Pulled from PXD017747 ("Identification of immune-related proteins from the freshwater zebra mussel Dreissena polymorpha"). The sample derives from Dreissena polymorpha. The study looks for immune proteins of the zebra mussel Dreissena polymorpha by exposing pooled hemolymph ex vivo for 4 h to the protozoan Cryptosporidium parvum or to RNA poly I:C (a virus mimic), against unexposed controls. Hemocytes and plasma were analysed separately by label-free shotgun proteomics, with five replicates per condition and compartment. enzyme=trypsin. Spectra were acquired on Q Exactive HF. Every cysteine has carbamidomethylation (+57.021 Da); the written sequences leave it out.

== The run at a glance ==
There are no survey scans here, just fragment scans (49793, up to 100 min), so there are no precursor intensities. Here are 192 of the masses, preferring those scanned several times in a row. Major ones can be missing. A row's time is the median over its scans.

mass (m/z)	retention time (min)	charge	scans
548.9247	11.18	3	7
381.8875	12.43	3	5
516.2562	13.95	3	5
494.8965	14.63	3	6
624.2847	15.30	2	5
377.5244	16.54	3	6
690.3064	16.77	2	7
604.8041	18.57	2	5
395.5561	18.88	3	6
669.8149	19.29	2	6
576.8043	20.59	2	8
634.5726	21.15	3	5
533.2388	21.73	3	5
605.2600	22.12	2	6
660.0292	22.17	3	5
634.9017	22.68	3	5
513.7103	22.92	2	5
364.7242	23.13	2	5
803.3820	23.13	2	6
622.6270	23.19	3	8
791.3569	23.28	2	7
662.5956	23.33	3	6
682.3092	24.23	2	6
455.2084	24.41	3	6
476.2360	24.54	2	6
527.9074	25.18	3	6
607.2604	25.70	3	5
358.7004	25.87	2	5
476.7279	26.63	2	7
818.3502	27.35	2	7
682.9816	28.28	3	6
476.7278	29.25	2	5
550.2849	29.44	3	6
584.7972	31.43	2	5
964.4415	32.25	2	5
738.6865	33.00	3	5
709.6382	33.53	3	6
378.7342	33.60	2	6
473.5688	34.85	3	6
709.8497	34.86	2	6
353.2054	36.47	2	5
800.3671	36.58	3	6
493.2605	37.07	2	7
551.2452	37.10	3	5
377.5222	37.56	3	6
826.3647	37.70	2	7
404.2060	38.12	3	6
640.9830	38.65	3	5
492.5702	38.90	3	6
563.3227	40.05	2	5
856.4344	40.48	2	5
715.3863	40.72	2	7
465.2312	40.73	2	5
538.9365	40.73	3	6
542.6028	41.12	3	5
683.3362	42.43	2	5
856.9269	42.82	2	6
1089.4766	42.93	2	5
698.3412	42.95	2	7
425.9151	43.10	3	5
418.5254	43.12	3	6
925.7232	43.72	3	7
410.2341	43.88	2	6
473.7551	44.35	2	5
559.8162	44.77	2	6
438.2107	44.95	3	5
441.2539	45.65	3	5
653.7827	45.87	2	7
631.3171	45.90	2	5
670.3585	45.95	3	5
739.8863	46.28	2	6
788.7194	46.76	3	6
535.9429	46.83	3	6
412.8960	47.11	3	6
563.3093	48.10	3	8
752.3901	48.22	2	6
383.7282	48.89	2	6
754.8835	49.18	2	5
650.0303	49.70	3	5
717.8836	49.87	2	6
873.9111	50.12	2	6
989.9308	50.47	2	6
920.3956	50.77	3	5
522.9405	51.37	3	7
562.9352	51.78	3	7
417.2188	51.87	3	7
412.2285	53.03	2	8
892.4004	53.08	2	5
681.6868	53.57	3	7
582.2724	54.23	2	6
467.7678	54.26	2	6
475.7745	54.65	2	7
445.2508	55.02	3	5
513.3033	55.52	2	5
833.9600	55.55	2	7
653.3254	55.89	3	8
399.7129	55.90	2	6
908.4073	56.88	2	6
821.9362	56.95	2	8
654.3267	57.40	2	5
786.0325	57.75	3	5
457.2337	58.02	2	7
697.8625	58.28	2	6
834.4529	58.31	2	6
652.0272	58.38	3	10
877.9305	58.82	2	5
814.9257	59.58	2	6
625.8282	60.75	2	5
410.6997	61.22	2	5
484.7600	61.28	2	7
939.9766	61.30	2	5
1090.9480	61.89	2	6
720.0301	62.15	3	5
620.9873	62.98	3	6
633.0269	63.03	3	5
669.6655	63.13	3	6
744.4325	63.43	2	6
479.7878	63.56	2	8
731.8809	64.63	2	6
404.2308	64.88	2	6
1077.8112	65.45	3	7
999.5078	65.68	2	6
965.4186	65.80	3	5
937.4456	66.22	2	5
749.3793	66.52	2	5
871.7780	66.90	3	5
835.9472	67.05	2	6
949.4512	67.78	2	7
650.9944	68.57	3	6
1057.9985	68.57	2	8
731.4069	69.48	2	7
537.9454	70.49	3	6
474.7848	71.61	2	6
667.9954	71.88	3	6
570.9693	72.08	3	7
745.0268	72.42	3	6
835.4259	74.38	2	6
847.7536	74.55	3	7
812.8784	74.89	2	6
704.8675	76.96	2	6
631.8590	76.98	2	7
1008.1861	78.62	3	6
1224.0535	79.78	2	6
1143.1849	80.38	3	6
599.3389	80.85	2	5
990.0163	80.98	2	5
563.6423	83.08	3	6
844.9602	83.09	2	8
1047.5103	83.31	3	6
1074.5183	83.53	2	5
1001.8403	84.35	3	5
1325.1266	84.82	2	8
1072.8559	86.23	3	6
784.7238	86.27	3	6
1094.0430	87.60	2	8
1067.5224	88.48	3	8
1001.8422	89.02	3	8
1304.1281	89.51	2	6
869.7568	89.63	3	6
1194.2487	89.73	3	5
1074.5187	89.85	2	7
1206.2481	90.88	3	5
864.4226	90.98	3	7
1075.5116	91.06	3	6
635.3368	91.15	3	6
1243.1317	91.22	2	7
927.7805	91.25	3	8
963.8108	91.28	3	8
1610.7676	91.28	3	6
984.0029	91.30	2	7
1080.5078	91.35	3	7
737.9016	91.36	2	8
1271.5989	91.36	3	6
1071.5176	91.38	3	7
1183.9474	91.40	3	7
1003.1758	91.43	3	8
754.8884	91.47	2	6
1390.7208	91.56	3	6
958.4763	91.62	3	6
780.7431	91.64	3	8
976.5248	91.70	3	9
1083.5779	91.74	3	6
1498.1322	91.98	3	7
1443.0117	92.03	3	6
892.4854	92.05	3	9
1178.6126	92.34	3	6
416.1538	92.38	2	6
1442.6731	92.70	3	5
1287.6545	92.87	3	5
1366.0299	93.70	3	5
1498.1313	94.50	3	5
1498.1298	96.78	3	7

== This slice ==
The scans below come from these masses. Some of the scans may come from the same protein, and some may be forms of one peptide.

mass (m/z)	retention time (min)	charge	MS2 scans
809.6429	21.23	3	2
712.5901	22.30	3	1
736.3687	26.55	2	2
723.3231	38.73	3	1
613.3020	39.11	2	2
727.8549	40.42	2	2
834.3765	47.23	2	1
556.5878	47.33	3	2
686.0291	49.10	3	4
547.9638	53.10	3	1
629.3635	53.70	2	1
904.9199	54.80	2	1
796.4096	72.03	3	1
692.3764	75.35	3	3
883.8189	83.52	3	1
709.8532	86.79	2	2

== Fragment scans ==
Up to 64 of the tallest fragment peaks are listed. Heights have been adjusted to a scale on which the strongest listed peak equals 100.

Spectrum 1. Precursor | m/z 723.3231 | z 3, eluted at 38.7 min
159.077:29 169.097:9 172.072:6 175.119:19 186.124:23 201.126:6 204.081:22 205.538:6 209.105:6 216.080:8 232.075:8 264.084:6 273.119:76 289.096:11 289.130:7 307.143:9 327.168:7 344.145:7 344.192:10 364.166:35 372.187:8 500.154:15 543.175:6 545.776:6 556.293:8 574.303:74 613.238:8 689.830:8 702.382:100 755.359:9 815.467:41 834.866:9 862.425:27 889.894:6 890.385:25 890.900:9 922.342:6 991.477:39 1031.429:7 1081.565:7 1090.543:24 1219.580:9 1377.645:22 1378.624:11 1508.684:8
Identified fragments:
  307.143 y(2) +CK
  364.166 y(3) +G
  574.303 y(5) +PI
  862.425 y(7) +CK
  991.477 y(8) +E
  1090.543 y(9) +V
  545.776 y(9)++
  1219.580 y(10) +E
  1377.645 y(12) +GT
  1508.684 y(13) +M
  834.866 y(14)++ +C
  159.077 b(2) +TG
  273.119 b(3) +N
  372.187 b(4) +V
  889.894 y(15)-H2O++
  890.385 y(15)-NH3++
  344.192 a(4)
  172.072 int. GN
  289.096 int. QC
Interpretation: TGNVQCMGTEVECKPIGCK 99%

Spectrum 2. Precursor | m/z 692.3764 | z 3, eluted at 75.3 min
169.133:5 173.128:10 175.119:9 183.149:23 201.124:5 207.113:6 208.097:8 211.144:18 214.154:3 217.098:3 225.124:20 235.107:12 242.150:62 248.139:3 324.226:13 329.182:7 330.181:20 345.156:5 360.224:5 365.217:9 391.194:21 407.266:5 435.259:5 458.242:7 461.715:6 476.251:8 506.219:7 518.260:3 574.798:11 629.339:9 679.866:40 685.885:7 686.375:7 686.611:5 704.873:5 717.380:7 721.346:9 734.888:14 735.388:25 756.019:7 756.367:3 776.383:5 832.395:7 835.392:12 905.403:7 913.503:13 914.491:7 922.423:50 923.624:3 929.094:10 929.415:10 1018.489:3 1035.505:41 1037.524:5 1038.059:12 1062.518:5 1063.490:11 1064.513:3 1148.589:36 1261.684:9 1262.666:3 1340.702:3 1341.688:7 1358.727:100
Identified fragments: no assignments
Interpretation: unknown

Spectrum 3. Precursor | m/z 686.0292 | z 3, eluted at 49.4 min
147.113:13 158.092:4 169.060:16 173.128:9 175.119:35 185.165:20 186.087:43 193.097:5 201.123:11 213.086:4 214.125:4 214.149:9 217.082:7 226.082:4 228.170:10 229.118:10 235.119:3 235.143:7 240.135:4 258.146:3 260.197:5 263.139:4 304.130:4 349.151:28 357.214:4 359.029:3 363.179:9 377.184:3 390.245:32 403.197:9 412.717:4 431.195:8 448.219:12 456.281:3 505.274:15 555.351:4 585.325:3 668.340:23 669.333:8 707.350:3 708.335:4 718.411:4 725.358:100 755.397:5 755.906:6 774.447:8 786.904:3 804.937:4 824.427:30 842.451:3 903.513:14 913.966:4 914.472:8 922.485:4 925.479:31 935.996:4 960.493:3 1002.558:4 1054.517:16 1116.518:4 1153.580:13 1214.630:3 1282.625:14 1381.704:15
Identified fragments:
  175.119 y(1) +R
  390.245 y(3) +SK
  505.274 y(4) +D
  668.340 y(5) +Y
  725.358 y(6) +G
  363.179 y(6)++
  824.427 y(7) +V
  412.717 y(7)++
  925.479 y(8) +T
  1054.517 y(9) +E
  1153.580 y(10) +V
  1282.625 y(11) +E
  1381.704 y(12) +V
  755.397 y(13)++ +K
  804.937 y(14)++ +V
  935.996 y(16)++ +YV
  186.087 b(2) +AN
  349.151 b(3) +Y
  448.219 b(4) +V
  774.447 b(7) +VKV
  1002.558 b(9) +EV
  707.350 y(6)-H2O
  708.335 y(6)-NH3
  169.060 b(2)-NH3
  431.195 b(4)-NH3
  1214.630 b(11)-H2O
  158.092 a(2)
  173.128 int. TV-CO
  201.123 int. TV
  228.170 int. VK
  229.118 int. VE
  235.143 int. YV-CO
  240.135 int. TVG-H2O
  258.146 int. TVG
  263.139 int. YV
  357.214 int. KVE
  377.184 int. NYV
  456.281 int. VKVE
  755.906 y(13)++ iso1
Interpretation: ANYVVKVEVETVGYDSKR 99%

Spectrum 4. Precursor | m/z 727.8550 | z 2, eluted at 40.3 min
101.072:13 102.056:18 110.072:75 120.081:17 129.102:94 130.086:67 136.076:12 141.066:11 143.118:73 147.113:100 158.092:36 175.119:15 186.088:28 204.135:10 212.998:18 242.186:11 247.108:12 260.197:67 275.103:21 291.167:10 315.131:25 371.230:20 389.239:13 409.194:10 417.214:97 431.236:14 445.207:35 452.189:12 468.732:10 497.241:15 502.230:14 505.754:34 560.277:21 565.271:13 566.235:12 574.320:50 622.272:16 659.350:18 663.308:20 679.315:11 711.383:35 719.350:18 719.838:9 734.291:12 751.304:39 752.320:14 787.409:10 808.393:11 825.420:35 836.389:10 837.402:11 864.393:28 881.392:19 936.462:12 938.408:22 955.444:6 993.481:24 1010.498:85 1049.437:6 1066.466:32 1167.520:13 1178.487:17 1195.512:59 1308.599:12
Identified fragments:
  147.113 y(1) +K
  260.197 y(2) +I
  389.239 y(3) +E
  574.320 y(5) +GQ
  711.383 y(6) +H
  825.420 y(7) +N
  1010.498 y(9) +GQ
  505.754 y(9)++
  275.103 b(2) +[Gln->pyro-Glu]-QY
  445.207 b(4) +GI
  502.230 b(5) +G
  881.392 b(8) +QNH
  938.408 b(9) +G
  1066.466 b(10) +Q
  1195.512 b(11) +E
  1308.599 b(12) +I
  129.102 y(1)-H2O
  130.086 y(1)-NH3
  242.186 y(2)-H2O
  371.230 y(3)-H2O
  808.393 y(7)-NH3
  468.732 y(8)-NH3++
  993.481 y(9)-NH3
  497.241 y(9)-NH3++
  1049.437 b(10)-NH3
  1178.487 b(11)-NH3
  247.108 a(2)
  417.214 a(4)
  1167.520 a(11)
  158.092 int. GQ-CO
  186.088 int. GQ
  315.131 int. GQE
  452.189 int. HGQE
  101.072 imm Q
  102.056 imm E
  110.072 imm H
  136.076 imm Y
Interpretation: [Gln->pyro-Glu]-QYGIGQNHGQEIK 99%

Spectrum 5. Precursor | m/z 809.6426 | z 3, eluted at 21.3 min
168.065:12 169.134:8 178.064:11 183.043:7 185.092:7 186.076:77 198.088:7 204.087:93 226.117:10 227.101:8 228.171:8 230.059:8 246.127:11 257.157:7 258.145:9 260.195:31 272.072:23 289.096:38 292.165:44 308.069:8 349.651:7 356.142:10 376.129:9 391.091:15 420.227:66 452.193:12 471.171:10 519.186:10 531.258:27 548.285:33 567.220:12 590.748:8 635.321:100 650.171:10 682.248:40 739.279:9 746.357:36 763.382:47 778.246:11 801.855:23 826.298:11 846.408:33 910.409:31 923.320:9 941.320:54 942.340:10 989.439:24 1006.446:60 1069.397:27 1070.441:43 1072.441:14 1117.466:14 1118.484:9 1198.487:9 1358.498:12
Identified fragments:
  260.195 y(2) +IK
  420.227 y(3) +C
  548.285 y(4) +Q
  635.321 y(5) +S
  763.382 y(6) +Q
  910.409 y(7) +M[Oxidation]
  1070.441 y(8) +C
  1198.487 y(9) +Q
  292.165 b(2) +YK
  452.193 b(3) +C
  567.220 b(4) +D
  682.248 b(5) +D
  739.279 b(6) +G
  826.298 b(7) +S
  941.320 b(8) +D
  471.171 b(8)++
  1069.397 b(9) +Q
  531.258 y(4)-NH3
  746.357 y(6)-NH3
  846.408 y(7)-CH4SO
  1006.446 y(8)-CH4SO
  590.748 y(9)-H2O++
  923.320 b(8)-H2O
  289.096 int. QC
  308.069 int. CM[Oxidation]
  376.129 int. SQC
  391.091 int. CDD
  519.186 int. KCDD
Interpretation: YKCDDGSDQCQCM[Oxidation]QSQCIK 99%

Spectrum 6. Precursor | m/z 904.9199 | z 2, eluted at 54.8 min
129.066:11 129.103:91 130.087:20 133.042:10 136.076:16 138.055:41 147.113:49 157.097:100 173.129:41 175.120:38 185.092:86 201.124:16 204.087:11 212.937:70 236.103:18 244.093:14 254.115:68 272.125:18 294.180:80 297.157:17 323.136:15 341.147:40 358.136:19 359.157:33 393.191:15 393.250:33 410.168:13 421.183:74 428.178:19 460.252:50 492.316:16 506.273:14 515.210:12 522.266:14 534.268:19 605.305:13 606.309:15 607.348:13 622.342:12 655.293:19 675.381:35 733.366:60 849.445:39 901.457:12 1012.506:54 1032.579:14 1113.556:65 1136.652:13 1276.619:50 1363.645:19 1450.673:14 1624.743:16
Identified fragments: no assignments
Interpretation: unassigned

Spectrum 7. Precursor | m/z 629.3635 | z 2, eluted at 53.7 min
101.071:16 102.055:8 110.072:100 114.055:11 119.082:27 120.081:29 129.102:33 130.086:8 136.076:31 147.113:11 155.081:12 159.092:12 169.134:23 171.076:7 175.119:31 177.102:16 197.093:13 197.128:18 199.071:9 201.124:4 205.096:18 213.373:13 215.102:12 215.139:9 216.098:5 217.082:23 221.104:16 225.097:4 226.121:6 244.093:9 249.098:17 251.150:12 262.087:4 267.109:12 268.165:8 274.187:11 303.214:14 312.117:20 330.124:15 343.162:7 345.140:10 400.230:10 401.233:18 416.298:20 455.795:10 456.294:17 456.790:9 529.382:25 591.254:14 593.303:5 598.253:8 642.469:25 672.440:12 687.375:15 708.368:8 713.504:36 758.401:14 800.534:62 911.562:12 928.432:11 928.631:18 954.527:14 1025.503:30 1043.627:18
Identified fragments:
  147.113 y(1) +K
  303.214 y(2) +R
  416.298 y(3) +L
  529.382 y(4) +L
  642.469 y(5) +L
  713.504 y(6) +A
  800.534 y(7) +S
  1043.627 y(9) +DQ
  114.055 b(1) +[Acetyl]-A
  215.102 b(2) +T
  129.102 y(1)-H2O
  130.086 y(1)-NH3
  911.562 y(8)-NH3
  455.795 y(8)-H2O++
  456.294 y(8)-NH3++
  197.093 b(2)-H2O
  312.117 b(3)-H2O
  598.253 b(6)-H2O
  345.140 int. TDQ
  101.071 imm Q
Interpretation: [Acetyl]-ATDQSALLLRK 99%

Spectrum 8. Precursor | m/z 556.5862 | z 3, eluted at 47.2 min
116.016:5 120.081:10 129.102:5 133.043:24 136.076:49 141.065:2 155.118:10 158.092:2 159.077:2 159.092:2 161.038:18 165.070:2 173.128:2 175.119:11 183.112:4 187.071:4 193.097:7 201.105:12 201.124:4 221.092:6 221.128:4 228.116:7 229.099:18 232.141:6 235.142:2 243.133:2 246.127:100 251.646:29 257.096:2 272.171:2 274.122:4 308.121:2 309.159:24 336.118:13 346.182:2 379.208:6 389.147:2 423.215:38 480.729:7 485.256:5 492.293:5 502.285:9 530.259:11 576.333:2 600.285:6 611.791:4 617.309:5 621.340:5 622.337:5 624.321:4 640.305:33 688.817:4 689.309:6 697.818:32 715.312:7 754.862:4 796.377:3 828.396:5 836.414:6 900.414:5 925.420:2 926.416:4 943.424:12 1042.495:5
Identified fragments:
  175.119 y(1) +R
  232.141 y(2) +G
  502.285 y(4) +NR
  251.646 y(4)++
  617.309 y(5) +D
  309.159 y(5)++
  423.215 y(7)++ +LD
  480.729 y(8)++ +D
  530.259 y(9)++ +V
  611.791 y(10)++ +Y
  640.305 y(11)++ +G
  697.818 y(12)++ +D
  274.122 b(2) +CI
  389.147 b(3) +D
  158.092 y(1)-NH3
  485.256 y(4)-NH3
  243.133 y(4)-NH3++
  600.285 y(5)-NH3
  715.312 y(6)-NH3
  828.396 y(7)-NH3
  943.424 y(8)-NH3
  1042.495 y(9)-NH3
  688.817 y(12)-H2O++
  689.309 y(12)-NH3++
  133.043 a(1)
  246.127 a(2)
  193.097 int. GY-CO
  221.092 int. GY
  336.118 int. DGY
  136.076 imm Y
Interpretation: CIDGYVDLDDNRGR 99%

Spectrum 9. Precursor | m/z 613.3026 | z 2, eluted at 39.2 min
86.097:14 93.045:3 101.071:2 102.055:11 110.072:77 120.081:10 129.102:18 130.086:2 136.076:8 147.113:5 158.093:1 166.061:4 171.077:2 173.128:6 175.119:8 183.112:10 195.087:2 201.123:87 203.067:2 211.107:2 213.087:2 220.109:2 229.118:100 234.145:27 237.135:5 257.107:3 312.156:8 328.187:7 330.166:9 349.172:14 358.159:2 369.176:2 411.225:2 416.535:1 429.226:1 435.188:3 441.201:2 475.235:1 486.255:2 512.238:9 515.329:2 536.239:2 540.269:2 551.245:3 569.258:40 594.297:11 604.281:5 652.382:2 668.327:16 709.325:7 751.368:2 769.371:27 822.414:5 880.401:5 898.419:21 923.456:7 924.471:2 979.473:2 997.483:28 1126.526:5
Identified fragments:
  147.113 y(1) +K
  234.145 y(2) +S
  349.172 y(3) +D
  512.238 y(4) +Y
  569.258 y(5) +G
  668.327 y(6) +V
  769.371 y(7) +T
  898.419 y(8) +E
  997.483 y(9) +V
  1126.526 y(10) +E
  229.118 b(2) +VE
  328.187 b(3) +V
  129.102 y(1)-H2O
  130.086 y(1)-NH3
  551.245 y(5)-H2O
  751.368 y(7)-H2O
  880.401 y(8)-H2O
  441.201 y(8)-NH3++
  979.473 y(9)-H2O
  211.107 b(2)-H2O
  540.269 b(5)-H2O
  201.123 a(2)
  203.067 int. DS
  312.156 int. VET-H2O
  330.166 int. VET
  358.159 int. EVE
  435.188 int. VGYD
  102.055 imm E
  136.076 imm Y
Interpretation: VEVETVGYDSK 99%

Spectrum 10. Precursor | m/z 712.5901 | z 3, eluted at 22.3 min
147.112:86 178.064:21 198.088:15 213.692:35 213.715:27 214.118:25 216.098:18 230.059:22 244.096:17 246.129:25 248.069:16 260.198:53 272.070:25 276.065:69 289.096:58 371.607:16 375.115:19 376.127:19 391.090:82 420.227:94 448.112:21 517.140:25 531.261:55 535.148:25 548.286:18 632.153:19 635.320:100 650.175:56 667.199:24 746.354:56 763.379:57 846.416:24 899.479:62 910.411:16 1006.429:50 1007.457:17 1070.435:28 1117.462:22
Compared with scan 5, this peptide measures about 291.16 Da lighter. The peaks in common include scan 5's y(2), y(3), y(4), y(5), y(6), y(7) and y(8). Moved by the same mass: that scan's b(4) to 276.065 (b(2) here), b(5) to 391.090 (b(3) here), b(6) to 448.112 (b(4) here), b(7) to 535.148 (b(5) here), b(8) to 650.175 (b(6) here).
Identified fragments:
  147.112 y(1) +K
  260.198 y(2) +I
  420.227 y(3) +C
  548.286 y(4) +Q
  635.320 y(5) +S
  763.379 y(6) +Q
  910.411 y(7) +M[Oxidation]
  1070.435 y(8) +C
  276.065 b(2) +CD
  391.090 b(3) +D
  448.112 b(4) +G
  535.148 b(5) +S
  650.175 b(6) +D
  531.261 y(4)-NH3
  746.354 y(6)-NH3
  846.416 y(7)-CH4SO
  517.140 b(5)-H2O
  632.153 b(6)-H2O
  248.069 a(2)
  198.088 int. QS-H2O
  216.098 int. QS
  289.096 int. QC
  375.115 int. DDGS
  376.127 int. SQC
Interpretation: CDDGSDQCQCM[Oxidation]QSQCIK 99%

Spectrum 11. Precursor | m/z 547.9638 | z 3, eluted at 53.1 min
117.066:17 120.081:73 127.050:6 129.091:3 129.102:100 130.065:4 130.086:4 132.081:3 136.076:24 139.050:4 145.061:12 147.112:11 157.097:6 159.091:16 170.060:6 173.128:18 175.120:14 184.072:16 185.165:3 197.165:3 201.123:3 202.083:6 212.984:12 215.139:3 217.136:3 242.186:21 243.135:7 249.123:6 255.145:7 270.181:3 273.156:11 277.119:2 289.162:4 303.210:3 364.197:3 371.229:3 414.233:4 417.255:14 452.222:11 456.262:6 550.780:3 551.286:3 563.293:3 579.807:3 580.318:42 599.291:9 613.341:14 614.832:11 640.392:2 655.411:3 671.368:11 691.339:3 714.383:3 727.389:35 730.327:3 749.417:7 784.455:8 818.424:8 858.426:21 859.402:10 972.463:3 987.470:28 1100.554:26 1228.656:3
Identified fragments:
  147.112 y(1) +K
  303.210 y(2) +R
  417.255 y(3) +N
  580.318 y(4) +Y
  727.389 y(5) +F
  364.197 y(5)++
  858.426 y(6) +M
  987.470 y(7) +E
  1100.554 y(8) +I
  550.780 y(8)++
  1228.656 y(9) +K
  614.832 y(9)++
  671.368 y(10)++ +L
  749.417 y(12)++ +GV
  145.061 b(2) +GS
  202.083 b(3) +G
  414.233 b(5) +VL
  655.411 b(7) +KI
  784.455 b(8) +E
  129.102 y(1)-H2O
  130.086 y(1)-NH3
  563.293 y(4)-NH3
  127.050 b(2)-H2O
  184.072 b(3)-H2O
  117.066 a(2)
  157.097 int. GV
  215.139 int. IE-CO
  242.186 int. LK
  243.135 int. IE
  270.181 int. GVL
  371.229 int. KIE
  120.081 imm F
  136.076 imm Y
  551.286 y(8)++ iso1
Interpretation: GSGVLKIEMFYNRK 99%

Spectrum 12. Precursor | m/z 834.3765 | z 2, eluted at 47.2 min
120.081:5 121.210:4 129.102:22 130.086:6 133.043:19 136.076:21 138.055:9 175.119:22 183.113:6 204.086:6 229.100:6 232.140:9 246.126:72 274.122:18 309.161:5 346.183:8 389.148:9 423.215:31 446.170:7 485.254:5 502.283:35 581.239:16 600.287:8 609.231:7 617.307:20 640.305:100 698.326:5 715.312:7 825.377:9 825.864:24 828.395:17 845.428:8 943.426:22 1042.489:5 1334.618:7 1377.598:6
The same neutral mass as scan 8, in a different charge state and at about the same time. The peaks in common include scan 8's b(2), b(3), y(1), y(2), y(4), y(5), y(7)++ and y(11)++.
Identified fragments:
  175.119 y(1) +R
  232.140 y(2) +G
  502.283 y(4) +NR
  617.307 y(5) +D
  845.428 y(7) +LD
  423.215 y(7)++
  640.305 y(11)++
  274.122 b(2) +CI
  389.148 b(3) +D
  446.170 b(4) +G
  609.231 b(5) +Y
  485.254 y(4)-NH3
  600.287 y(5)-NH3
  715.312 y(6)-NH3
  828.395 y(7)-NH3
  943.426 y(8)-NH3
  1042.489 y(9)-NH3
  1377.598 y(12)-NH3
  133.043 a(1)
  246.126 a(2)
  581.239 a(5)
  825.377 parent-H2O++
  825.864 parent-NH3++
  136.076 imm Y
Interpretation: CIDGYVDLDDNRGR 99%

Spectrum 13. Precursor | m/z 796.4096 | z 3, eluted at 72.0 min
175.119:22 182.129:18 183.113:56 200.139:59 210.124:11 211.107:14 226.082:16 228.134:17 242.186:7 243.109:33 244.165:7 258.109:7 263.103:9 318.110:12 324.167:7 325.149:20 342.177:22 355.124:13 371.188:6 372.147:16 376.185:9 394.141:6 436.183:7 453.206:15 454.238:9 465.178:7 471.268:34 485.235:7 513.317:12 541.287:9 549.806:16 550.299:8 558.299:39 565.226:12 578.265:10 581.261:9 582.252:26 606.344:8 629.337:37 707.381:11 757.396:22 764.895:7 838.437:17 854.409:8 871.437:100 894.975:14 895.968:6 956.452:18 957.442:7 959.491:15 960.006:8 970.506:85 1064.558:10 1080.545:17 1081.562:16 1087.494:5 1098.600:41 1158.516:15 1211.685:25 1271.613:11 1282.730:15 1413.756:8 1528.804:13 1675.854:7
Identified fragments:
  175.119 y(1) +R
  471.268 y(4) +PAQ
  558.299 y(5) +S
  629.337 y(6) +A
  757.396 y(7) +Q
  871.437 y(8) +N
  970.506 y(9) +V
  1098.600 y(10) +K
  549.806 y(10)++
  1211.685 y(11) +L
  606.344 y(11)++
  1282.730 y(12) +A
  1413.756 y(13) +M
  707.381 y(13)++
  764.895 y(14)++ +D
  1675.854 y(15) +F
  838.437 y(15)++
  894.975 y(16)++ +L
  959.491 y(17)++ +E
  1080.545 y(19)++ +NQ
  228.134 b(2) +QV
  342.177 b(3) +N
  454.238 y(4)-NH3
  854.409 y(8)-NH3
  541.287 y(10)-NH3++
  210.124 b(2)-H2O
  211.107 b(2)-NH3
  324.167 b(3)-H2O
  325.149 b(3)-NH3
  453.206 b(4)-NH3
  582.252 b(5)-NH3
  956.452 b(8)-H2O
  1087.494 b(9)-H2O
  1158.516 b(10)-H2O
  1271.613 b(11)-H2O
  200.139 a(2)
  242.186 int. LK
  243.109 int. NQ
  258.109 int. QE
  263.103 int. FD
  318.110 int. DMA
  376.185 int. LFD
  394.141 int. FDM
  465.178 int. FDMA
  485.235 int. NQEL
Interpretation: QVNQELFDMALKVNQASPAQR 99%

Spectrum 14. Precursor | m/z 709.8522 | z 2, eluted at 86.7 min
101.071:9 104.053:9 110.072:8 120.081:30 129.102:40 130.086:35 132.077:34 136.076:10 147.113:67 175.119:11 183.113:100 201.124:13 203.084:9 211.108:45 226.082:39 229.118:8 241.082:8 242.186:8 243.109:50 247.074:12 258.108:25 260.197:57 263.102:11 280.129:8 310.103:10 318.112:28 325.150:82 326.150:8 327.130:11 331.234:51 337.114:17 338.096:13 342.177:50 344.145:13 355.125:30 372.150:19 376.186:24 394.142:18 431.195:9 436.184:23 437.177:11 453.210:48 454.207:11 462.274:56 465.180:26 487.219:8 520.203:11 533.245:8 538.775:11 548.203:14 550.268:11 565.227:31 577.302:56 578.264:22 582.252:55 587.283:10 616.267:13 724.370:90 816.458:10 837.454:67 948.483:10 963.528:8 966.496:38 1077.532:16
Identified fragments:
  147.113 y(1) +K
  260.197 y(2) +L
  331.234 y(3) +A
  462.274 y(4) +M
  577.302 y(5) +D
  724.370 y(6) +F
  837.454 y(7) +L
  966.496 y(8) +E
  211.108 b(2) +[Gln->pyro-Glu]-QV
  325.150 b(3) +N
  453.210 b(4) +Q
  582.252 b(5) +E
  129.102 y(1)-H2O
  130.086 y(1)-NH3
  242.186 y(2)-H2O
  948.483 y(8)-H2O
  1077.532 y(9)-NH3
  538.775 y(9)-H2O++
  436.184 b(4)-NH3
  565.227 b(5)-NH3
  183.113 a(2)
  203.084 int. MA
  243.109 int. NQ
  247.074 int. DM
  258.108 int. QE
  263.102 int. FD
  318.112 int. DMA
  342.177 int. VNQ
  372.150 int. NQE
  376.186 int. LFD
  394.142 int. FDM
  431.195 int. DMAL
  465.180 int. FDMA
  101.071 imm Q
  104.053 imm M
  120.081 imm F
Interpretation: [Gln->pyro-Glu]-QVNQELFDMALK 99%

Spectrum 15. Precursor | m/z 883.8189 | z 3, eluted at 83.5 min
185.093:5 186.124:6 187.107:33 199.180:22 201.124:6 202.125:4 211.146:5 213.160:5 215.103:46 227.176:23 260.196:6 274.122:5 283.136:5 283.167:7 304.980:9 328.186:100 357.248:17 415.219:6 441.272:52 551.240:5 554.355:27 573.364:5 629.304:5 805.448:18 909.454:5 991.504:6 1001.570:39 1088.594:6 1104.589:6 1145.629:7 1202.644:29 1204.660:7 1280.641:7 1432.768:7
Identified fragments: no assignments
Interpretation: no reliable match

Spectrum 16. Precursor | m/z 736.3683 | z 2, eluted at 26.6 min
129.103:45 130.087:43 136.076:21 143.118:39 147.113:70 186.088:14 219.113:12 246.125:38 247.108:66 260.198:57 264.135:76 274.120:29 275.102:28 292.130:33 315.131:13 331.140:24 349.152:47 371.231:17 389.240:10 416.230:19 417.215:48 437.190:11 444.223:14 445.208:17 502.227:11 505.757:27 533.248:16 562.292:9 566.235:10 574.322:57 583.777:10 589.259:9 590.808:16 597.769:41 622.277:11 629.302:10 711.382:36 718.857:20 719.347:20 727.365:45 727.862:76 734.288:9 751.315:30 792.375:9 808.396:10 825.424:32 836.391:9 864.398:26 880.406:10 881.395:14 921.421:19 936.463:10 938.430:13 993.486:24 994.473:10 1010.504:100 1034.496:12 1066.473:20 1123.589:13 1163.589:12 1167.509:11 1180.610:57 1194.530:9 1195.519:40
Compared with scan 4, the neutral mass is about 17.03 Da heavier. The peaks in common include that scan's y(1), y(2), y(3), y(5), y(6), y(7), y(9) and y(9)++. Moved by the same mass: that scan's b(2) to 292.130.
Identified fragments:
  147.113 y(1) +K
  260.198 y(2) +I
  389.240 y(3) +E
  574.322 y(5) +GQ
  711.382 y(6) +H
  825.424 y(7) +N
  1010.504 y(9) +GQ
  505.757 y(9)++
  1123.589 y(10) +I
  562.292 y(10)++
  1180.610 y(11) +G
  590.808 y(11)++
  292.130 b(2) +QY
  349.152 b(3) +G
  129.103 y(1)-H2O
  130.087 y(1)-NH3
  371.231 y(3)-H2O
  808.396 y(7)-NH3
  936.463 y(8)-NH3
  993.486 y(9)-NH3
  1163.589 y(11)-NH3
  274.120 b(2)-H2O
  275.102 b(2)-NH3
  331.140 b(3)-H2O
  444.223 b(4)-H2O
  445.208 b(4)-NH3
  502.227 b(5)-NH3
  629.302 b(6)-H2O
  880.406 b(8)-H2O
  881.395 b(8)-NH3
  1066.473 b(10)-NH3
  533.248 b(10)-H2O++
  1194.530 b(11)-H2O
  1195.519 b(11)-NH3
  597.769 b(11)-H2O++
  264.135 a(2)
  727.365 parent-H2O++
  727.862 parent-NH3++
  186.088 int. GQ
  315.131 int. GQE
  437.190 int. GQNH
  136.076 imm Y
Interpretation: QYGIGQNHGQEIK 99%

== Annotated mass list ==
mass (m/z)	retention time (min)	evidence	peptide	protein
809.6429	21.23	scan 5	YKCDDGSDQCQCM[Oxidation]QSQCIK	Alpha-macroglobulin receptor-binding domain-containing protein (A0A9D4DN83)
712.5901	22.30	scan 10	CDDGSDQCQCM[Oxidation]QSQCIK	Alpha-macroglobulin receptor-binding domain-containing protein (A0A9D4DN83)
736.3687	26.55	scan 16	QYGIGQNHGQEIK	Alpha-macroglobulin receptor-binding domain-containing protein (A0A9D4DN83)
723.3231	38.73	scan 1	TGNVQCMGTEVECKPIGCK	Uncharacterized protein (A0A9D4FQL9)
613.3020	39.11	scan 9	VEVETVGYDSK	Alpha-macroglobulin receptor-binding domain-containing protein (A0A9D4DN83)
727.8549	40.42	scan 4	[Gln->pyro-Glu]-QYGIGQNHGQEIK	Alpha-macroglobulin receptor-binding domain-containing protein (A0A9D4DN83)
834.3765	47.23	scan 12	CIDGYVDLDDNRGR	Uncharacterized protein (A0A9D4FQL9)
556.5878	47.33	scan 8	CIDGYVDLDDNRGR	Uncharacterized protein (A0A9D4FQL9)
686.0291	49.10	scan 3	ANYVVKVEVETVGYDSKR	Alpha-macroglobulin receptor-binding domain-containing protein (A0A9D4DN83)
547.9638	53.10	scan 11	GSGVLKIEMFYNRK	Alpha-macroglobulin receptor-binding domain-containing protein (A0A9D4DN83)
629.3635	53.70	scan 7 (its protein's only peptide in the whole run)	[Acetyl]-ATDQSALLLRK	E2 ubiquitin-conjugating enzyme (A0A9D4NAT7) (rests on one peptide)
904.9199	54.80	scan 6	unlabelled	-
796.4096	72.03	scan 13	QVNQELFDMALKVNQASPAQR	Alpha-macroglobulin receptor-binding domain-containing protein (A0A9D4DN83)
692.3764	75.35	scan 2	unlabelled	-
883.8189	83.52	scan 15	unlabelled	-
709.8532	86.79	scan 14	[Gln->pyro-Glu]-QVNQELFDMALK	Alpha-macroglobulin receptor-binding domain-containing protein (A0A9D4DN83)

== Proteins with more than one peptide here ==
- Scans 1, 8 and 12: 2 peptides of Uncharacterized protein (DPMN_153821, A0A9D4FQL9). These scans cover residues 219-232 and 439-457 of its 873 residues.
- Scans 3, 4, 5, 9, 10, 11, 13, 14 and 16: 8 peptides of Alpha-macroglobulin receptor-binding domain-containing protein (DPMN_187016, A0A9D4DN83). These scans cover residues 21-34, 213-265 and 286-303 of its 332 residues.